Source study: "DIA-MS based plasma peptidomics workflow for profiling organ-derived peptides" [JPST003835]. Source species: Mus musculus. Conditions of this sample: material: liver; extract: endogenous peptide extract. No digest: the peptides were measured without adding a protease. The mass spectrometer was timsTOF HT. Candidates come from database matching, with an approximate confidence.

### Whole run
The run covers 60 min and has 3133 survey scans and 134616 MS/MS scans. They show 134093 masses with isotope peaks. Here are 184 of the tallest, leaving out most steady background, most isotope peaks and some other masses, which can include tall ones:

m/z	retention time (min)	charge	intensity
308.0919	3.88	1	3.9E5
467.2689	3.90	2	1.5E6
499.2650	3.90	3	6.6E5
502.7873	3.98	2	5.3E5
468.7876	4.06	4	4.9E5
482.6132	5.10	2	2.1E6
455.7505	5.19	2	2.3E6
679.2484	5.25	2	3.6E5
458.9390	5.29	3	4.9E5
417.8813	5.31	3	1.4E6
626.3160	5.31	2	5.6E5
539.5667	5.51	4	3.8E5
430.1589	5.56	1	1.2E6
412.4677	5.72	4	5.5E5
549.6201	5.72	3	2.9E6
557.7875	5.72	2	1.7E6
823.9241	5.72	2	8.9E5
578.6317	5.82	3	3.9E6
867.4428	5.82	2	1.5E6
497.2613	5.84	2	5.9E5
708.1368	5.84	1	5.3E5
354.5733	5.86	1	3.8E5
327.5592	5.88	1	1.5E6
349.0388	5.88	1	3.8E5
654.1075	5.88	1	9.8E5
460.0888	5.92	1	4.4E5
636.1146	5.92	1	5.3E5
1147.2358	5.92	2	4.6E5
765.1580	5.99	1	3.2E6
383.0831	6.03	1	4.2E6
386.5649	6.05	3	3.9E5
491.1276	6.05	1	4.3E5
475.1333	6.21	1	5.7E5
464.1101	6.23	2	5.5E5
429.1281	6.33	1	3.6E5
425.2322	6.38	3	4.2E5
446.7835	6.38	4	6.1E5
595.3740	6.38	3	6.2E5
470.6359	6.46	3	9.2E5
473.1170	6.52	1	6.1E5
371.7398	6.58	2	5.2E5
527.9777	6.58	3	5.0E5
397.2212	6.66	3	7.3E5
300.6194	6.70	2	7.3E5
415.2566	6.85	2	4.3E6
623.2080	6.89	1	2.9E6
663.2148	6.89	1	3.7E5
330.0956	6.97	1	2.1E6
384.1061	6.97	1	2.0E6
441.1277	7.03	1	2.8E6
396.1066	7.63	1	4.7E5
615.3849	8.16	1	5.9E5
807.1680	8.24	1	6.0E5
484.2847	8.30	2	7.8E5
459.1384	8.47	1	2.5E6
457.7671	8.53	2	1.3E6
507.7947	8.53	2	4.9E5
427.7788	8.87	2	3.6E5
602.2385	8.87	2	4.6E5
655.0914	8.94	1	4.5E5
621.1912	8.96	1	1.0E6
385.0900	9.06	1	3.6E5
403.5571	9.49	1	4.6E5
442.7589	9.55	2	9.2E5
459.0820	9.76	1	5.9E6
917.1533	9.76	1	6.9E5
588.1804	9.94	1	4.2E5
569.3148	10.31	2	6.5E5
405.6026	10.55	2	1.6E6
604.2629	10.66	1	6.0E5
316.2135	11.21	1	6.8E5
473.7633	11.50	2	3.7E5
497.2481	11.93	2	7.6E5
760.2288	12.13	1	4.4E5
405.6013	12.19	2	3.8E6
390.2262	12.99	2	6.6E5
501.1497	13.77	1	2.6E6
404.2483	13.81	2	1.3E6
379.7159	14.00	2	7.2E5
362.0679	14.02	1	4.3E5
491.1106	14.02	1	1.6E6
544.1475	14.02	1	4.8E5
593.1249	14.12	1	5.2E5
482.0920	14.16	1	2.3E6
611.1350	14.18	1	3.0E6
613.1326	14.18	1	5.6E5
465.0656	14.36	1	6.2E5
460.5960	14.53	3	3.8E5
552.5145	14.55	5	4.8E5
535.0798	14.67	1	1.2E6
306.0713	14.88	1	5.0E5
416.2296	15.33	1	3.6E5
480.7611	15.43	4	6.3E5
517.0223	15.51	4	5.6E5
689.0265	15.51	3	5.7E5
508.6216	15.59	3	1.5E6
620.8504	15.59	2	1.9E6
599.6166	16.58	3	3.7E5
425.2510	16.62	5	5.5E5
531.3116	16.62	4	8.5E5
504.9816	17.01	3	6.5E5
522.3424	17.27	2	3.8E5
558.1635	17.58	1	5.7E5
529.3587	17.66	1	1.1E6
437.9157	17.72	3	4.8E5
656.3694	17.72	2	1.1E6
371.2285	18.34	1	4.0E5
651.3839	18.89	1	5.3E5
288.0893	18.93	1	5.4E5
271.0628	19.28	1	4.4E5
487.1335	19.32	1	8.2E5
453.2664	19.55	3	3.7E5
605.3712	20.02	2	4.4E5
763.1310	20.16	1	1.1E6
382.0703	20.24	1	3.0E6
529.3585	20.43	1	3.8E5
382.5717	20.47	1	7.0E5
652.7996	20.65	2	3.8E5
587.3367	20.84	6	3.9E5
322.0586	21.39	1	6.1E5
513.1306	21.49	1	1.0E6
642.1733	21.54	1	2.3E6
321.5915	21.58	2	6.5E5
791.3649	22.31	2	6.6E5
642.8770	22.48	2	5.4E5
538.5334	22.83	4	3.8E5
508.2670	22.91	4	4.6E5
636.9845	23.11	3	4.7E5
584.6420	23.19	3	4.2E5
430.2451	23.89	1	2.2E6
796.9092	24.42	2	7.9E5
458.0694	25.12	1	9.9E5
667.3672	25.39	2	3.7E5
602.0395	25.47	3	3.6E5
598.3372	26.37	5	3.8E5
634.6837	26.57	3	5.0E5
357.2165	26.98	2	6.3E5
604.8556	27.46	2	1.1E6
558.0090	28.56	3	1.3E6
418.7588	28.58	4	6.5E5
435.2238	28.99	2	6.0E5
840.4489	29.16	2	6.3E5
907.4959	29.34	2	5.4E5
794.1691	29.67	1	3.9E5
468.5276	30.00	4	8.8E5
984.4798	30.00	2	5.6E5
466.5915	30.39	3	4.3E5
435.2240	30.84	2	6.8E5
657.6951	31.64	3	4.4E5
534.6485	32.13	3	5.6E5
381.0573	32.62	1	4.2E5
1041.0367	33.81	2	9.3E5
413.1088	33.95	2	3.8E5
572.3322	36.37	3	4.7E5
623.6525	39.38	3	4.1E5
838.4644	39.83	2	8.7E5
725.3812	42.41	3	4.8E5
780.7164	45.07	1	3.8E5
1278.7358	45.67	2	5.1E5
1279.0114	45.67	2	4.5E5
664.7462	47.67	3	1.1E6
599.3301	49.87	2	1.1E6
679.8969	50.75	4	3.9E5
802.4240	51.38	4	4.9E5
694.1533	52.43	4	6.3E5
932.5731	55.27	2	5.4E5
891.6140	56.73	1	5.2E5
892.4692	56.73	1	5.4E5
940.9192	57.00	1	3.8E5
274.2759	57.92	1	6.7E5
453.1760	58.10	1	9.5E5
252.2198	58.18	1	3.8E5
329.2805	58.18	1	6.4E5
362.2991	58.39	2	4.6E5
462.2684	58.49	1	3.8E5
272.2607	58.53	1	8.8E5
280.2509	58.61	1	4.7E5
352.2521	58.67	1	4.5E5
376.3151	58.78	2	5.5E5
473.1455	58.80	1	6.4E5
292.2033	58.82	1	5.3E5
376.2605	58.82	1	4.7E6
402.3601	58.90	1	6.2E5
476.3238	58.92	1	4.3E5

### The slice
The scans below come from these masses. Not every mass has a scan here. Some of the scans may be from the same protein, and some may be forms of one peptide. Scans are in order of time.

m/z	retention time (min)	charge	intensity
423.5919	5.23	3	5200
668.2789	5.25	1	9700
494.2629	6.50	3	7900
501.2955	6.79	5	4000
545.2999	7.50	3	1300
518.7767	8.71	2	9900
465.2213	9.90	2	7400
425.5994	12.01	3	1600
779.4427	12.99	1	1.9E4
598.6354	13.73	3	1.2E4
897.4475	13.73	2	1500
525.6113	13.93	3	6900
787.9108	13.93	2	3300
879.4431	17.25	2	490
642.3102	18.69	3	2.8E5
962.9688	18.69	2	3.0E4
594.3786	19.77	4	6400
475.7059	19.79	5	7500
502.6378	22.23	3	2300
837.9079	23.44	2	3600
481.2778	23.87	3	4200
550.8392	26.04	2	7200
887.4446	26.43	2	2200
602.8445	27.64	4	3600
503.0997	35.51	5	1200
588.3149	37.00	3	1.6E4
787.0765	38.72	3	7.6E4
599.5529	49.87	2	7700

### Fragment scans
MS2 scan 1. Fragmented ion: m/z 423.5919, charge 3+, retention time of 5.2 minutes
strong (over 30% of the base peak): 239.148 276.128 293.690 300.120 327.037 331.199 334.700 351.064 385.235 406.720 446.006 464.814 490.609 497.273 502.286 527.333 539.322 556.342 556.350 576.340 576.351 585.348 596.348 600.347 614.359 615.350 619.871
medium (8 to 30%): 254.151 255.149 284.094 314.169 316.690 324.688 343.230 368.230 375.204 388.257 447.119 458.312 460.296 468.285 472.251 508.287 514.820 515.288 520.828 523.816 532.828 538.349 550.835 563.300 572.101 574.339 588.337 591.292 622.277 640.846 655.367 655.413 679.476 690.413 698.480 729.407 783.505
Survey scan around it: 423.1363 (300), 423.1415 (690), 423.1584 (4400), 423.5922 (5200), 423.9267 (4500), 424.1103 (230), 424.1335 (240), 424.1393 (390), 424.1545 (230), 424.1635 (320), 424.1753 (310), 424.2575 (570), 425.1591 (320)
Fragment annotation:
331.199 y3
556.342 y5
655.413 y6
783.505 y7
520.828 y9^2+
585.348 y10^2+
614.359 b5
314.169 y3-NH3
539.322 y5-NH3
576.340 y10-H2O^2+
596.348 b5-H2O
Candidate: VEEKKVPKPKS [99%]

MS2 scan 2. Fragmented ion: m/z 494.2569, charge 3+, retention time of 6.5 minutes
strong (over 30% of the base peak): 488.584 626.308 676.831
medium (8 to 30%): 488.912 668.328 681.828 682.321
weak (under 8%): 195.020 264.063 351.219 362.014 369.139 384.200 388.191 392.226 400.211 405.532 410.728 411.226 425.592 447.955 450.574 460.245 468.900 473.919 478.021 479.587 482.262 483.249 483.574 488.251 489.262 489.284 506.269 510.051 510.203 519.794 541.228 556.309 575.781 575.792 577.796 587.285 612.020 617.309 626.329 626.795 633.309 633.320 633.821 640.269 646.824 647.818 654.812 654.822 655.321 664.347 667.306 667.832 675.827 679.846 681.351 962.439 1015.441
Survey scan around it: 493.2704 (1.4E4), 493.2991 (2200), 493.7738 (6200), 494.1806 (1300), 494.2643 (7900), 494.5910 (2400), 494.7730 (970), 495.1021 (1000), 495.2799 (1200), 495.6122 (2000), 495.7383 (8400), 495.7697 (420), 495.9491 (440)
Fragment annotation:
506.269 y4
664.347 y6
410.728 y7^2+
575.781 y10^2+
626.308 y11^2+
676.831 y12^2+
488.251 b9^2+
617.309 y11-H2O^2+
667.832 y12-H2O^2+
668.328 y12-NH3^2+
400.211 b7-H2O^2+
679.846 b12-NH3^2+
488.584 p-NH3^3+
Candidate: KTTTNDRSAPRFS [99%]

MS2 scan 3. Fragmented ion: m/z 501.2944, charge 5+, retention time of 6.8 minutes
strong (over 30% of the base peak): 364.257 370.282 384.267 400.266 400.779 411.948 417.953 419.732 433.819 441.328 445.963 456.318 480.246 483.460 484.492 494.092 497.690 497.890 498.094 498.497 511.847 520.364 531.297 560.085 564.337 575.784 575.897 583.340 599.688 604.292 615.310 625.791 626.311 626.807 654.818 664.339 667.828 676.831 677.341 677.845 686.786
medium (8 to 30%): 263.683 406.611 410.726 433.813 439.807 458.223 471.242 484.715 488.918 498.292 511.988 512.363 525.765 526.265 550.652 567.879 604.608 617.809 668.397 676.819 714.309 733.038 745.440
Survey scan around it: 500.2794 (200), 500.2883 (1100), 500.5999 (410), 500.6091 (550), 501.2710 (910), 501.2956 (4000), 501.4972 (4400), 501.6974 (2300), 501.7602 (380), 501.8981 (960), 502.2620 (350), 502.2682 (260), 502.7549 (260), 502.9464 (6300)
Relative to scan 2, the neutral mass is about 1021.69 Da heavier. Recurring here: scan 2's y6, y7^2+, y10^2+, y11^2+ and y12^2+.
Fragment annotation:
664.339 y6
410.726 y7^2+
575.784 y10^2+
626.311 y11^2+
676.831 y12^2+
511.847 b9^2+
575.897 b10^2+
384.267 b10^3+
417.953 b11^3+
667.828 y12-H2O^2+
497.690 p-H2O^5+
497.890 p-NH3^5+
370.282 internal KLK
498.094 p-NH3^5+ isotope
498.292 p-NH3^5+ 2nd isotope
498.497 p-NH3^5+ 3rd isotope
626.807 y11^2+ isotope
Candidate: AIRRGVKLKKTTTNDRSAPRFS [90%]

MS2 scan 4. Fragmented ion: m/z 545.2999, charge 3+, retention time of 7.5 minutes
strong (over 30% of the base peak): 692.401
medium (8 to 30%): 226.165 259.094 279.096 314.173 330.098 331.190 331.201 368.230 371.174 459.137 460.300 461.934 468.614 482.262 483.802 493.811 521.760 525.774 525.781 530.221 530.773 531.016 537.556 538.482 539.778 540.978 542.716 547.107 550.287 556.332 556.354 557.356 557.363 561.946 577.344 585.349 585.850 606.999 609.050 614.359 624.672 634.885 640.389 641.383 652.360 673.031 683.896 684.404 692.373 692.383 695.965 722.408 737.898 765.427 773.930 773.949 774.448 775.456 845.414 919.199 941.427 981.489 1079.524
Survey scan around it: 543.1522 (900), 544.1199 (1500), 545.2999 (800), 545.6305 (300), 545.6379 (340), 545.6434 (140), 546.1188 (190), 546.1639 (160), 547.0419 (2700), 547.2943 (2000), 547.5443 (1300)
Relative to scan 1, this peptide measures about 365.12 Da heavier. The peaks in common include that scan's y3, y5 and y10^2+.
Fragment annotation:
331.201 y3
556.354 y5
585.349 y10^2+
634.885 y11^2+
692.401 y12^2+
461.934 y12^3+
773.930 y13^2+
539.778 b9^2+
652.360 b11^2+
314.173 y3-NH3
683.896 y12-NH3^2+
765.427 y13-NH3^2+
530.773 b9-H2O^2+
692.373 b12-NH3^2+
585.850 y10^2+ isotope
684.404 y12-NH3^2+ isotope
Candidate: SYDVEEKKVPKPKS [90%]

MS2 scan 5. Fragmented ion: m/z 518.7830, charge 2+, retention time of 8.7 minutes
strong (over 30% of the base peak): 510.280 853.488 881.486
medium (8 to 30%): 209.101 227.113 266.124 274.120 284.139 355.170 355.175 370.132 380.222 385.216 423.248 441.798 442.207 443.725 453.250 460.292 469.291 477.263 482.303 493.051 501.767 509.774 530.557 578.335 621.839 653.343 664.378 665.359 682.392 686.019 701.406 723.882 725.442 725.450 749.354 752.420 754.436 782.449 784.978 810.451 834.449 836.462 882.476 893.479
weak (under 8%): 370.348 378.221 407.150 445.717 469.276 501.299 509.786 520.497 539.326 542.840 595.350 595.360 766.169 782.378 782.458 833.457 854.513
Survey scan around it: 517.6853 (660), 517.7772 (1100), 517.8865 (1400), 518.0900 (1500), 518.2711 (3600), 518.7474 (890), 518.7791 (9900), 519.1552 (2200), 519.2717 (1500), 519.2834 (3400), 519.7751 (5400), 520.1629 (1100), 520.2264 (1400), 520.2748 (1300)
Fragment annotation:
227.113 y2
284.139 y3
355.175 y4
442.207 y5
385.216 b3
595.360 b5
682.392 b6
810.451 b8
881.486 b9
266.124 y3-H2O
578.335 b5-NH3
664.378 b6-H2O
665.359 b6-NH3
782.458 a8
853.488 a9
509.774 p-H2O^2+
Candidate: RVEPLSAGAH [99%]

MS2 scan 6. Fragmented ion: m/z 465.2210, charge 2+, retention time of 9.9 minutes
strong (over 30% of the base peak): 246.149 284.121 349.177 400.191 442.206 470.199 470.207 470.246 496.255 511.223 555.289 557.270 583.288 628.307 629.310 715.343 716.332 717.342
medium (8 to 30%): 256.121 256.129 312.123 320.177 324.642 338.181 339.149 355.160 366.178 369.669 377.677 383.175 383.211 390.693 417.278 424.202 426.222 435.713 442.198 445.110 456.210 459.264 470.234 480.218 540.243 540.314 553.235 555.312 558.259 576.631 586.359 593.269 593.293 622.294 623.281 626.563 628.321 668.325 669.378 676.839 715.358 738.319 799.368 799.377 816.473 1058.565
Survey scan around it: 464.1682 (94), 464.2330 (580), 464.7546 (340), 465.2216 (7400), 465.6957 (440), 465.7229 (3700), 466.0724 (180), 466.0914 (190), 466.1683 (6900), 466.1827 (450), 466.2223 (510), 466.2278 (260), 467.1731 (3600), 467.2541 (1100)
Fragment annotation:
246.149 y2
383.211 y3
470.234 y4
557.270 y5
628.307 y6
715.343 y7
366.178 y3-NH3
540.243 y5-NH3
799.368 y8-NH3
400.191 y8-NH3^2+
284.121 b3-H2O
355.160 b4-H2O
442.198 b5-H2O
456.210 p-H2O^2+
Candidate: [+42.0106]-ATSASSHLN [99%]

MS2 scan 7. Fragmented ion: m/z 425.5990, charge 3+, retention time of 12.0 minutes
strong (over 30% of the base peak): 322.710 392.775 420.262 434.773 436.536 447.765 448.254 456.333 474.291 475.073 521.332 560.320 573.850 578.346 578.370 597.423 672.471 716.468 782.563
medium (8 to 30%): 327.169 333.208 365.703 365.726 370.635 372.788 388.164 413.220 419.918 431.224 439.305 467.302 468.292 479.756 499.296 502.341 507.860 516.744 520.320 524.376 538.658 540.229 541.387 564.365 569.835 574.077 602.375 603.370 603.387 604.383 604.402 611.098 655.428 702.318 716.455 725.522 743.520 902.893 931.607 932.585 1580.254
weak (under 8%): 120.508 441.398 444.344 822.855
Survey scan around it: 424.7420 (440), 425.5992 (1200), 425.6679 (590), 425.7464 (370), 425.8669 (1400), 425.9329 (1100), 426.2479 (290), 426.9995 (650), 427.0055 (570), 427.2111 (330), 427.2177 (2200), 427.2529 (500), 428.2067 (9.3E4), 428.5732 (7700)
Fragment annotation:
502.341 y4
603.387 y5
716.468 y6
931.607 y8
573.850 y10^2+
431.224 b4
578.370 b10^2+
521.332 y9-H2O^2+
327.169 b3-NH3
413.220 b4-H2O
419.918 p-NH3^3+
Candidate: KSQSKITRLIT [99%]

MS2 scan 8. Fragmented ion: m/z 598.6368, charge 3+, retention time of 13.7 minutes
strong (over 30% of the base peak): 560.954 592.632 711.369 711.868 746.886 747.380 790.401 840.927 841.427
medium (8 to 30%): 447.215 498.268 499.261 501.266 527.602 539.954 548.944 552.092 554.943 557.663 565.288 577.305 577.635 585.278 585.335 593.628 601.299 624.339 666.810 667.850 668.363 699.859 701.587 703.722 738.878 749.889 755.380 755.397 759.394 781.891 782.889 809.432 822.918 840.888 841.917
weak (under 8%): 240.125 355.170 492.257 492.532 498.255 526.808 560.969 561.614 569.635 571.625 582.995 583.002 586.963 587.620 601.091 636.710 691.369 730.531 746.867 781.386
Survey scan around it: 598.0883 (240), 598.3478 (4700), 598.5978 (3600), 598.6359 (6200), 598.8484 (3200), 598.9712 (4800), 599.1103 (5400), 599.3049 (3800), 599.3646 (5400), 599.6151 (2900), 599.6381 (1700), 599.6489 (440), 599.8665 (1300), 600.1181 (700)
Fragment annotation:
585.278 y4
755.380 y6
499.261 y8^2+
624.339 y10^2+
667.850 y11^2+
711.369 y12^2+
746.886 y13^2+
790.401 y14^2+
840.927 y15^2+
560.954 y15^3+
781.386 y14-H2O^2+
781.891 y14-NH3^2+
447.215 b9-H2O^2+
577.305 p-CH4SO^3+
592.632 p-H2O^3+
577.635 p-CH4SO^3+ isotope
711.868 y12^2+ isotope
841.427 y15^2+ isotope
Candidate: [+42.0106]-ATSASSHLNKGIKQM[+15.9949]Y [99%]

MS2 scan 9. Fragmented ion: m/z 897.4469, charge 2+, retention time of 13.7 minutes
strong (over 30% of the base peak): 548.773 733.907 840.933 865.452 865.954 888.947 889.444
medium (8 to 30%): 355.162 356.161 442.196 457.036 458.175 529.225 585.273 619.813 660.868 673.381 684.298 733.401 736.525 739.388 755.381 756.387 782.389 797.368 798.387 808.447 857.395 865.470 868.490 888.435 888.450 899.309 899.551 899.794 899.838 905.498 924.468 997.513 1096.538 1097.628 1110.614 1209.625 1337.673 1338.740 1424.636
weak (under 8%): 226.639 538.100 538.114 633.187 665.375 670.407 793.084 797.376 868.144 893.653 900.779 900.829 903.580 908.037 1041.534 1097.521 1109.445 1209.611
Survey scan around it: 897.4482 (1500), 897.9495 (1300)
The same neutral mass as scan 8, in a different charge state and at about the same time. Shared peaks include that scan's y4, y6 and y15^2+.
Fragment annotation:
585.273 y4
755.381 y6
997.513 y8
1110.614 y9
840.933 y15^2+
684.298 b7
797.376 b8
1096.538 b11
548.773 b11^2+
1209.625 b12
733.401 b14^2+
355.162 b4-H2O
442.196 b5-H2O
529.225 b6-H2O
798.387 b15-NH3^2+
865.452 p-CH4SO^2+
888.435 p-H2O^2+
888.947 p-NH3^2+
733.907 b14^2+ isotope
865.954 p-CH4SO^2+ isotope
889.444 p-NH3^2+ isotope
Candidate: [+42.0106]-ATSASSHLNKGIKQM[+15.9949]Y [90%]

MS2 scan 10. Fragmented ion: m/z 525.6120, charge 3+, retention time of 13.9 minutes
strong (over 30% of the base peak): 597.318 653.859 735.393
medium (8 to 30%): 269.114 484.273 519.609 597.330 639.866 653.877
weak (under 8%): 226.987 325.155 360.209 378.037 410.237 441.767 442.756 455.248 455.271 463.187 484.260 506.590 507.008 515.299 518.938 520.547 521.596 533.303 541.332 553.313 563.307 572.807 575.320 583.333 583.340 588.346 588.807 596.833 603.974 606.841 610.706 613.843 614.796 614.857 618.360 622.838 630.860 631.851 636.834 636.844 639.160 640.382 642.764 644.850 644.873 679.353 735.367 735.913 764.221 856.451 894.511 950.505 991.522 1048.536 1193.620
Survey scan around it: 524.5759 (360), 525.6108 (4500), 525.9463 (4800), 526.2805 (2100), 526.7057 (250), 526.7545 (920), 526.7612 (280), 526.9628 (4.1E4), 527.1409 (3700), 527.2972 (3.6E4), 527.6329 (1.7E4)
Fragment annotation:
269.114 y2
588.346 b5
484.273 b9^2+
1193.620 b11
597.318 b11^2+
653.859 b12^2+
735.393 b13^2+
950.505 b9-NH3
588.807 b11-NH3^2+
644.850 b12-H2O^2+
519.609 p-H2O^3+
Candidate: TTRKTPQGPPEIYS [90%]

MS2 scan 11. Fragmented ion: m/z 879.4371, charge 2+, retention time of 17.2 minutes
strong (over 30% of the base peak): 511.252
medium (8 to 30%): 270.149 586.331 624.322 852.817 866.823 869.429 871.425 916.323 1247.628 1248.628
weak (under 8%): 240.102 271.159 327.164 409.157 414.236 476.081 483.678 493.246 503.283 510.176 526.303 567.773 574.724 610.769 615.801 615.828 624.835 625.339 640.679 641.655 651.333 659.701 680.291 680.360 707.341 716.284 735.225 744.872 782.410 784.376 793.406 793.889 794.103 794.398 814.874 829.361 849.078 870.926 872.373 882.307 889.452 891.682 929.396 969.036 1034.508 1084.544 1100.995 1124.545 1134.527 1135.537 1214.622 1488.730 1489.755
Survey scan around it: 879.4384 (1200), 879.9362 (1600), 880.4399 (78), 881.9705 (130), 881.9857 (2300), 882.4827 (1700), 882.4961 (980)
Fragment annotation:
270.149 y3
327.164 y4
511.252 y6
782.410 y9
869.429 y10
586.331 b5
889.452 b8
1134.527 b11
567.773 b11^2+
1247.628 b12
624.322 b12^2+
1488.730 b15
744.872 b15^2+
793.406 b16^2+
493.246 y6-H2O
871.425 b8-H2O
615.801 b12-NH3^2+
707.341 b14-H2O^2+
784.376 b16-H2O^2+
870.926 p-NH3^2+
1135.537 b11 isotope
1248.628 b12 isotope
Candidate: RTLSQSSESGTLPSGPPG [90%]

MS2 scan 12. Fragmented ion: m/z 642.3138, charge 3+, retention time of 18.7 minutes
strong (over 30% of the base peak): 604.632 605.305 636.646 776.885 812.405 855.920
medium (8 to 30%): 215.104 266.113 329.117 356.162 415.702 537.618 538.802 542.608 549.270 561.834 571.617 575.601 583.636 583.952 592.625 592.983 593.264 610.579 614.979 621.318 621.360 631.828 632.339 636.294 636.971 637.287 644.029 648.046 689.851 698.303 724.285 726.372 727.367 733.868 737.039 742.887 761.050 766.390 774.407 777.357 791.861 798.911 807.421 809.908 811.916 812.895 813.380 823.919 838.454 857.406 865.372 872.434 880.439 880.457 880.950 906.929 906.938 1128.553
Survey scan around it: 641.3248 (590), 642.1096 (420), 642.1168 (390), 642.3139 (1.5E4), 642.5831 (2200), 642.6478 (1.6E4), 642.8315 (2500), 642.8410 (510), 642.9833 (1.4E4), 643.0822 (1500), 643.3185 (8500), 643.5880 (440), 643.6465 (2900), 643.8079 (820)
Relative to scan 8, this peptide measures about 131.03 Da heavier. Shifted by that mass, divided by the ion's charge: scan 8's y10^2+ to 689.851 (y11^2+ here), y12^2+ to 776.885 (y13^2+ here), y13^2+ to 812.405 (y14^2+ here), y14^2+ to 855.920 (y15^2+ here), y15^3+ to 604.632 (y16^3+ here).
Fragment annotation:
329.117 y2
1128.553 y9
621.318 y10^2+
689.851 y11^2+
776.885 y13^2+
812.405 y14^2+
855.920 y15^2+
604.632 y16^3+
215.104 b2
605.305 b12^2+
798.911 b15^2+
880.439 b16^2+
823.919 y15-CH4SO^2+
636.646 p-NH3^3+
Candidate: [+42.0106]-ATSASSHLNKGIKQMYM[+15.9949] [99%]

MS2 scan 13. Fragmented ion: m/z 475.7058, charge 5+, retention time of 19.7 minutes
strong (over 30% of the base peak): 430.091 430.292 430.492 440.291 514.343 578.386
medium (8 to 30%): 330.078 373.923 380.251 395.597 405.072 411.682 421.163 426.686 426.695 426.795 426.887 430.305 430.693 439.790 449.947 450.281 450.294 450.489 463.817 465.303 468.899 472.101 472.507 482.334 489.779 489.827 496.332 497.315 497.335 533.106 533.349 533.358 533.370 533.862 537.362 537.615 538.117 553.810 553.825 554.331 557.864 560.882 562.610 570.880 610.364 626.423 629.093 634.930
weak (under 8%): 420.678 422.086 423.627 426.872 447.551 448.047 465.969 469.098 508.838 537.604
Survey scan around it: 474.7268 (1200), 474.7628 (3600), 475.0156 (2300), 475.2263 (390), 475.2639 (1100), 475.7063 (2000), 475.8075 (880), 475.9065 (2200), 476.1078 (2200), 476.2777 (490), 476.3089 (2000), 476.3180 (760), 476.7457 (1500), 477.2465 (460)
Fragment annotation:
463.817 y8^2+
514.343 y9^2+
578.386 y10^2+
634.930 y11^2+
423.627 y11^3+
430.091 y18^5+
489.779 b8^2+
553.825 b9^2+
610.364 b10^2+
449.947 b11^3+
426.795 y7-NH3^2+
626.423 y11-NH3^2+
472.101 p-H2O^5+
430.292 y18^5+ isotope
430.492 y18^5+ 2nd isotope
430.693 y18^5+ 3rd isotope
450.281 b11^3+ isotope
554.331 b9^2+ isotope
Candidate: [+42.0106]-ADPRVRQIKIKTGVVRRLVK [90%]

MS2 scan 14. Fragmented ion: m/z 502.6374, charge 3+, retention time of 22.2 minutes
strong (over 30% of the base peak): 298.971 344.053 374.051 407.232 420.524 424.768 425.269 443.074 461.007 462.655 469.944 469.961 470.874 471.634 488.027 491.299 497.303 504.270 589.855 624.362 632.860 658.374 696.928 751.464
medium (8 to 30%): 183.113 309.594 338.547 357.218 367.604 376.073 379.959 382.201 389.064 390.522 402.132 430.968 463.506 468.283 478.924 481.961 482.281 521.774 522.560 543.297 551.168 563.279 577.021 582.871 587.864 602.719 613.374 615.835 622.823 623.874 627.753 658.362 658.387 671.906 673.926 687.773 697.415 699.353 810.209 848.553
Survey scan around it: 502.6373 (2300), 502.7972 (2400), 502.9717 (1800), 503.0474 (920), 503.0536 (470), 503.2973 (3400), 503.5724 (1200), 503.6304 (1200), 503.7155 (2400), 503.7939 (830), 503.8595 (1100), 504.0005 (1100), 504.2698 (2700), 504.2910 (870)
Fragment annotation:
751.464 y6
424.768 y7^2+
482.281 y8^2+
632.860 y11^2+
658.374 b6
589.855 b11-H2O^2+
Candidate: LKSTLDPSLKIYK [90%]

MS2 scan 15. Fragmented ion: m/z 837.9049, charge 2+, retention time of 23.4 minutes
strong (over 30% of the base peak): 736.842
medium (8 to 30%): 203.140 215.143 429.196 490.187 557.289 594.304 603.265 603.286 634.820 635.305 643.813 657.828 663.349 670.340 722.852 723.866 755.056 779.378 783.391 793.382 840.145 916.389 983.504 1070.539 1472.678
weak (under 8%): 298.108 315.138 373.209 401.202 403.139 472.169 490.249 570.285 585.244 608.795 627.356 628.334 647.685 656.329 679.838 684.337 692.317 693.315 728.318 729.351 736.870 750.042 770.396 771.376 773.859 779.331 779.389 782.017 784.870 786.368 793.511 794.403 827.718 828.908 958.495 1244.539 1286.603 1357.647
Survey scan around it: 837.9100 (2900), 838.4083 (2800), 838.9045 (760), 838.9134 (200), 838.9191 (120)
Fragment annotation:
203.140 y2
490.249 y5
692.317 y7
429.196 b4
557.289 b5
783.391 b7
983.504 b9
1070.539 b10
1286.603 b12
643.813 b12^2+
1357.647 b13
1472.678 b14
736.842 b14^2+
793.382 b15^2+
635.305 b12-NH3^2+
728.318 b14-NH3^2+
784.870 b15-NH3^2+
215.143 a2
401.202 a4
828.908 p-H2O^2+
Candidate: LEDAKPESISDTADLA [99%]

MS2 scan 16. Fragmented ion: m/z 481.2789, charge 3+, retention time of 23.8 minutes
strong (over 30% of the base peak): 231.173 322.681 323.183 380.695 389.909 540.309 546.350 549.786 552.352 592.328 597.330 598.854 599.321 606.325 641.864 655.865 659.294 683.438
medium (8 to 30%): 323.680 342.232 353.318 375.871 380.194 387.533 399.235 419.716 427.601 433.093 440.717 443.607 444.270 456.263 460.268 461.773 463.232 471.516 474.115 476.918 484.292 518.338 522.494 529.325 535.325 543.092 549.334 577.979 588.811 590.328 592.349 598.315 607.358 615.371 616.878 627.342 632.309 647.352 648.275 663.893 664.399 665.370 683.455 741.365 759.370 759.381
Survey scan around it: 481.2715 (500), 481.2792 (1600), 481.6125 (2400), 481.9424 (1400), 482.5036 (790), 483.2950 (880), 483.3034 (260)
Fragment annotation:
231.173 y2
683.438 y6
342.232 y6^2+
615.371 y10^2+
663.893 y11^2+
322.681 b5^2+
759.381 b6
380.194 b6^2+
549.786 b9^2+
606.325 b10^2+
655.865 b11^2+
741.365 b6-H2O
419.716 b7-H2O^2+
597.330 b10-H2O^2+
647.352 b11-NH3^2+
529.325 internal PFRK
552.352 internal PNKLV
664.399 y11^2+ isotope
Candidate: DPFRKDPNKLVL [99%]

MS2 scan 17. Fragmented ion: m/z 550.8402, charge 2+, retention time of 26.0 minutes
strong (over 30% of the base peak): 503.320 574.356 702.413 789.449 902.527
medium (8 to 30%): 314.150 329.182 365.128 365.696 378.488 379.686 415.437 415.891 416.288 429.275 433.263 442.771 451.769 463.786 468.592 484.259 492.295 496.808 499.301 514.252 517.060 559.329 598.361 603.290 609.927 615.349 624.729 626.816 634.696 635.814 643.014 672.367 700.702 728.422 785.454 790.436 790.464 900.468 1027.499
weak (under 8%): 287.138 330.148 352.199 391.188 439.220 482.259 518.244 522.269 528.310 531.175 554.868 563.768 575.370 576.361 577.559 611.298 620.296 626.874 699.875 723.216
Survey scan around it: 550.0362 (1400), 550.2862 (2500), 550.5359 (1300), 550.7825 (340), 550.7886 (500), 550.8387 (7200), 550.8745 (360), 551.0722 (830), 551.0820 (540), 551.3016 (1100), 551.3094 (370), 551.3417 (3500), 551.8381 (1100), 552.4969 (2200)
Fragment annotation:
416.288 y4
503.320 y5
574.356 y6
702.413 y7
789.449 y8
902.527 y9
451.769 y9^2+
598.361 b6
463.786 b9^2+
492.295 b10^2+
442.771 y9-H2O^2+
287.138 internal SQA
329.182 internal LSQ
Candidate: VVLSQASKLGV [99%]

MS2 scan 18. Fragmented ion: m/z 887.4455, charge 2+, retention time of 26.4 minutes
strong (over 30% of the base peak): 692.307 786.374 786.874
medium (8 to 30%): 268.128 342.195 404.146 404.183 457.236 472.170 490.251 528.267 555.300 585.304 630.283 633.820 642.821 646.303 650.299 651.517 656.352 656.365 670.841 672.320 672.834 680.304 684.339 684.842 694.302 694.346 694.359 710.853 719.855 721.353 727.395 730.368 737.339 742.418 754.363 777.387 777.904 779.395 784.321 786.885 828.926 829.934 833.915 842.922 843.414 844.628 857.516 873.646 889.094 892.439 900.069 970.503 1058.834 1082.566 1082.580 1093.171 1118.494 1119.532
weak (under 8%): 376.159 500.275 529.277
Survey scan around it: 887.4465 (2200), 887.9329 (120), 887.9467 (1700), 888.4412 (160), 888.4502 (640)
Compared with scan 15, this peptide measures about 99.08 Da heavier. The peaks in common include scan 15's y5 and y7. Moved by the same mass, divided by the ion's charge: scan 15's b4 to 528.267 (b5 here), b5 to 656.365 (b6 here), b9 to 1082.566 (b10 here), b14^2+ to 786.374 (b15^2+ here), b15^2+ to 842.922 (b16^2+ here).
Fragment annotation:
490.251 y5
692.307 y7
892.439 y9
457.236 b4
528.267 b5
656.365 b6
1082.566 b10
585.304 b11^2+
642.821 b12^2+
786.374 b15^2+
842.922 b16^2+
633.820 b12-H2O^2+
684.339 b13-H2O^2+
684.842 b13-NH3^2+
719.855 b14-H2O^2+
833.915 b16-H2O^2+
500.275 a5
786.874 b15^2+ isotope
Candidate: VLEDAKPESISDTADLA [99%]

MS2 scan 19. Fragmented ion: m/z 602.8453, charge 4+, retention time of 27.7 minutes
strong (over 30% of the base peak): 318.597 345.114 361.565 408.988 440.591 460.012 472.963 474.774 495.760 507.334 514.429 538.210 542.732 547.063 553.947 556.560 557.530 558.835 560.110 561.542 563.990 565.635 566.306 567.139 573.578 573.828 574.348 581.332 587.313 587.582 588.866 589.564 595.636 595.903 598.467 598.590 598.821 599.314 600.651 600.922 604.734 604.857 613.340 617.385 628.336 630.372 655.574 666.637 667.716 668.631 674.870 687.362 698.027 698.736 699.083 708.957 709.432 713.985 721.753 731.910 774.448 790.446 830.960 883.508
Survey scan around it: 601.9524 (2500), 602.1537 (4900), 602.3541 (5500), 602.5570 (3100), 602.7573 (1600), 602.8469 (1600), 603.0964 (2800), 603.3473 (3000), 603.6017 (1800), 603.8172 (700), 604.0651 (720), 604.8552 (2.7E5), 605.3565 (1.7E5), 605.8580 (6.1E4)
Fragment annotation: none made
Candidate: none found

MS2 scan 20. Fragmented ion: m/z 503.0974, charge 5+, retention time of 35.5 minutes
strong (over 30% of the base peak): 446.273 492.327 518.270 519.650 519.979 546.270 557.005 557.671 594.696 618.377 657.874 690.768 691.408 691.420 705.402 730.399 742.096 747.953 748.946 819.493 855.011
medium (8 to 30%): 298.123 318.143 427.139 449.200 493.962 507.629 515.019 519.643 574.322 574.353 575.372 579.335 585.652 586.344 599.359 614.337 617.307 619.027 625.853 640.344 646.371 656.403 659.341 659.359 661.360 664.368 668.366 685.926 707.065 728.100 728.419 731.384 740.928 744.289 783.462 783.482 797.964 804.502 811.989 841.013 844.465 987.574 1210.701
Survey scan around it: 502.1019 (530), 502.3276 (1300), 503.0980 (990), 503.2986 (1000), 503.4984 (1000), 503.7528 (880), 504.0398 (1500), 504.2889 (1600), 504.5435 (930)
Fragment annotation:
574.353 y6
657.874 y12^2+
557.005 y15^3+
594.696 y16^3+
618.377 y17^3+
546.270 b4
659.359 b5
730.399 b6
599.359 b10^2+
691.408 b12-H2O^2+
518.270 a4
Candidate: PRYELALILKAMRRPETAAALK [90%]

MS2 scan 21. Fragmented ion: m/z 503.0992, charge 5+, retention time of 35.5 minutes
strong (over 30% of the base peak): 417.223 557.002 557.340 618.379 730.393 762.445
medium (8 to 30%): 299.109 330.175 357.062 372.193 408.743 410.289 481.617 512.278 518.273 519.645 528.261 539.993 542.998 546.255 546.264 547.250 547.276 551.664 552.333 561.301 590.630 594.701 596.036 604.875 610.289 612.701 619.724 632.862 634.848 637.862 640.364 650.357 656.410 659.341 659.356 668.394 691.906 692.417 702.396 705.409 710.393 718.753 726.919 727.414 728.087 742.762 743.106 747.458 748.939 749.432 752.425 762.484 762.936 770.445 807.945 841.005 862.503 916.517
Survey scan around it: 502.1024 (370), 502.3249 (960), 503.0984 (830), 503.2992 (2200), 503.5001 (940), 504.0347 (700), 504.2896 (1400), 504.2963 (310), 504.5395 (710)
The same precursor as scan 20 and at about the same time. Recurring here: that scan's b4, b5, b6, y15^3+, y16^3+ and y17^3+.
Fragment annotation:
481.617 y13^3+
557.002 y15^3+
594.701 y16^3+
618.379 y17^3+
417.223 b3
546.264 b4
659.356 b5
330.175 b5^2+
730.393 b6
557.340 y6-NH3
528.261 b4-H2O
691.906 b12-NH3^2+
518.273 a4
702.396 a6
Candidate: PRYELALILKAMRRPETAAALK [90%]

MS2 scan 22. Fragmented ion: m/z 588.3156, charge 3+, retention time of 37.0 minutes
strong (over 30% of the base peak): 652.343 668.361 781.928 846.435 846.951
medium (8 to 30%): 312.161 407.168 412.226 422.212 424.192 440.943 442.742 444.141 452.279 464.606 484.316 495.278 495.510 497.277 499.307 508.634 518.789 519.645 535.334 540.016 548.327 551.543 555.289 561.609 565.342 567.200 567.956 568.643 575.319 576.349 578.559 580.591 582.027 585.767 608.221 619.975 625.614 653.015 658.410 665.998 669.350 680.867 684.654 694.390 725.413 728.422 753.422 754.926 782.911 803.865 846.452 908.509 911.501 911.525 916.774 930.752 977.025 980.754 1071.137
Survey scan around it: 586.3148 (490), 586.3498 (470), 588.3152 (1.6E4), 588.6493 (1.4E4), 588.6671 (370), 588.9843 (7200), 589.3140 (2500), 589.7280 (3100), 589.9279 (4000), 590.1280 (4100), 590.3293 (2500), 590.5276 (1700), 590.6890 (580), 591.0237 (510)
Fragment annotation:
555.289 y6
652.343 y7
518.789 y10^2+
575.319 y11^2+
668.361 y12^2+
753.422 y14^2+
781.928 y15^2+
846.452 y16^2+
424.192 y5-H2O
497.277 internal PLSAGA
Candidate: AEGGLWLRVEPLSAGAH [99%]

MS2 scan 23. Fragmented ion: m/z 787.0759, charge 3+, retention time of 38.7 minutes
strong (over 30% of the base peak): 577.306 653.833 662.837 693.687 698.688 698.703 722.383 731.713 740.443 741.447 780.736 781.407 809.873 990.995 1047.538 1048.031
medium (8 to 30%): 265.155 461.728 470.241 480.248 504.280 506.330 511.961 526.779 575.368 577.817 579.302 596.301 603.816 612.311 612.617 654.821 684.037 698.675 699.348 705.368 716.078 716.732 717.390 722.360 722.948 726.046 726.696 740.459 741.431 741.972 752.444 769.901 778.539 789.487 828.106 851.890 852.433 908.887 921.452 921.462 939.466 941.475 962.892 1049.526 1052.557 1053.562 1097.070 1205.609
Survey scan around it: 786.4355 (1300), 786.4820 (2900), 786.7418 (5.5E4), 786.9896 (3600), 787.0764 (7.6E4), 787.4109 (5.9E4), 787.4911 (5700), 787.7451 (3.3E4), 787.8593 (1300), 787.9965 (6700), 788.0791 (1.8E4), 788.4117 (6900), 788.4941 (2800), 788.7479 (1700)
Fragment annotation:
722.383 y6
603.816 y10^2+
939.466 b9
470.241 b9^2+
1052.557 b10
526.779 b10^2+
577.306 b11^2+
705.368 y6-NH3
921.462 b9-H2O
461.728 b9-NH3^2+
781.407 p-NH3^3+
Candidate: APDGVLEEKLTPQCRPLHNEL [45%] or something unlisted [55%]
Further peaks fit a co-eluting peptide: GYLRSQFSLTNGMYPHKLVF (3+, m/z 786.74): y2 265.155, y4 506.330, y6 740.443, b7 852.433, y10 1205.609

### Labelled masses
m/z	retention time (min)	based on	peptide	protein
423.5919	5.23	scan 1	VEEKKVPKPKS	Ndufs4
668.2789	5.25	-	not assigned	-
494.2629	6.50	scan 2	KTTTNDRSAPRFS	Mtss1
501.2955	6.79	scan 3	AIRRGVKLKKTTTNDRSAPRFS	Mtss1
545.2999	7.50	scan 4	SYDVEEKKVPKPKS	Ndufs4
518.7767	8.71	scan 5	RVEPLSAGAH	Cyp4f14
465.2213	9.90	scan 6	[+42.0106]-ATSASSHLN	Glul
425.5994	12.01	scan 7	KSQSKITRLIT	Sec31a
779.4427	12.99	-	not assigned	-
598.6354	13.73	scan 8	[+42.0106]-ATSASSHLNKGIKQM[+15.9949]Y	Glul
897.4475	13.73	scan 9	[+42.0106]-ATSASSHLNKGIKQM[+15.9949]Y	Glul
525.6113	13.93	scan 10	TTRKTPQGPPEIYS	Cdv3
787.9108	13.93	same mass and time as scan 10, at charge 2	TTRKTPQGPPEIYS	Cdv3
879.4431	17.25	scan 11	RTLSQSSESGTLPSGPPG	Ndrg2
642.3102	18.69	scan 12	[+42.0106]-ATSASSHLNKGIKQMYM[+15.9949]	Glul
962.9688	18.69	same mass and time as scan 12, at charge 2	[+42.0106]-ATSASSHLNKGIKQMYM[+15.9949]	Glul
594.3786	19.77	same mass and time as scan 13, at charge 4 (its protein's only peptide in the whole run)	[+42.0106]-ADPRVRQIKIKTGVVRRLVK	Tbca (rests on one peptide)
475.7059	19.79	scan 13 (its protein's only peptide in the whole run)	[+42.0106]-ADPRVRQIKIKTGVVRRLVK	Tbca (rests on one peptide)
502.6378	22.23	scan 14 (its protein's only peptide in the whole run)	LKSTLDPSLKIYK	Ccdc134 (rests on one peptide)
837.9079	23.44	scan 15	LEDAKPESISDTADLA	Lonp2
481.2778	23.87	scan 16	DPFRKDPNKLVL	Glul
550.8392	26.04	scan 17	VVLSQASKLGV	Sec31a
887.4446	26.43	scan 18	VLEDAKPESISDTADLA	Lonp2
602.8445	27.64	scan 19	not assigned	-
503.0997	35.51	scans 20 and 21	PRYELALILKAMRRPETAAALK	Mrps6
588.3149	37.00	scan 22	AEGGLWLRVEPLSAGAH	Cyp4f14
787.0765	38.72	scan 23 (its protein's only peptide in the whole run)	APDGVLEEKLTPQCRPLHNEL (only a guess)	Sgsh, if the peptide is right (rests on one peptide)
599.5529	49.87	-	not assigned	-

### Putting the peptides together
- Scans 1 and 4: 2 peptides of NADH dehydrogenase [ubiquinone] iron-sulfur protein 4, mitochondrial (Ndufs4, Q9CXZ1). These scans cover residues 144-157 of its 175 residues.
- Scans 2 and 3: 2 peptides of Protein MTSS 1 (Mtss1, Q8R1S4). These scans cover residues 738-759 of its 759 residues.
- Scans 5 and 22: 2 peptides of Leukotriene-B4 omega-hydroxylase 3 (Cyp4f14, Q9EP75). These scans cover residues 508-524 of its 524 residues.
- Scans 6, 8, 9, 12 and 16: 4 peptides of Glutamine synthetase (Glul, P15105). These scans cover residues 2-18 and 87-98 of its 373 residues.
- Scans 7 and 17: 2 peptides of Protein transport protein Sec31A (Sec31a, Q3UPL0). These scans cover residues 619-629 and 1220-1230 of its 1230 residues.
- Scans 15 and 18: 2 peptides of Lon protease homolog 2, peroxisomal (Lonp2, Q9DBN5). These scans cover residues 604-620 of its 852 residues.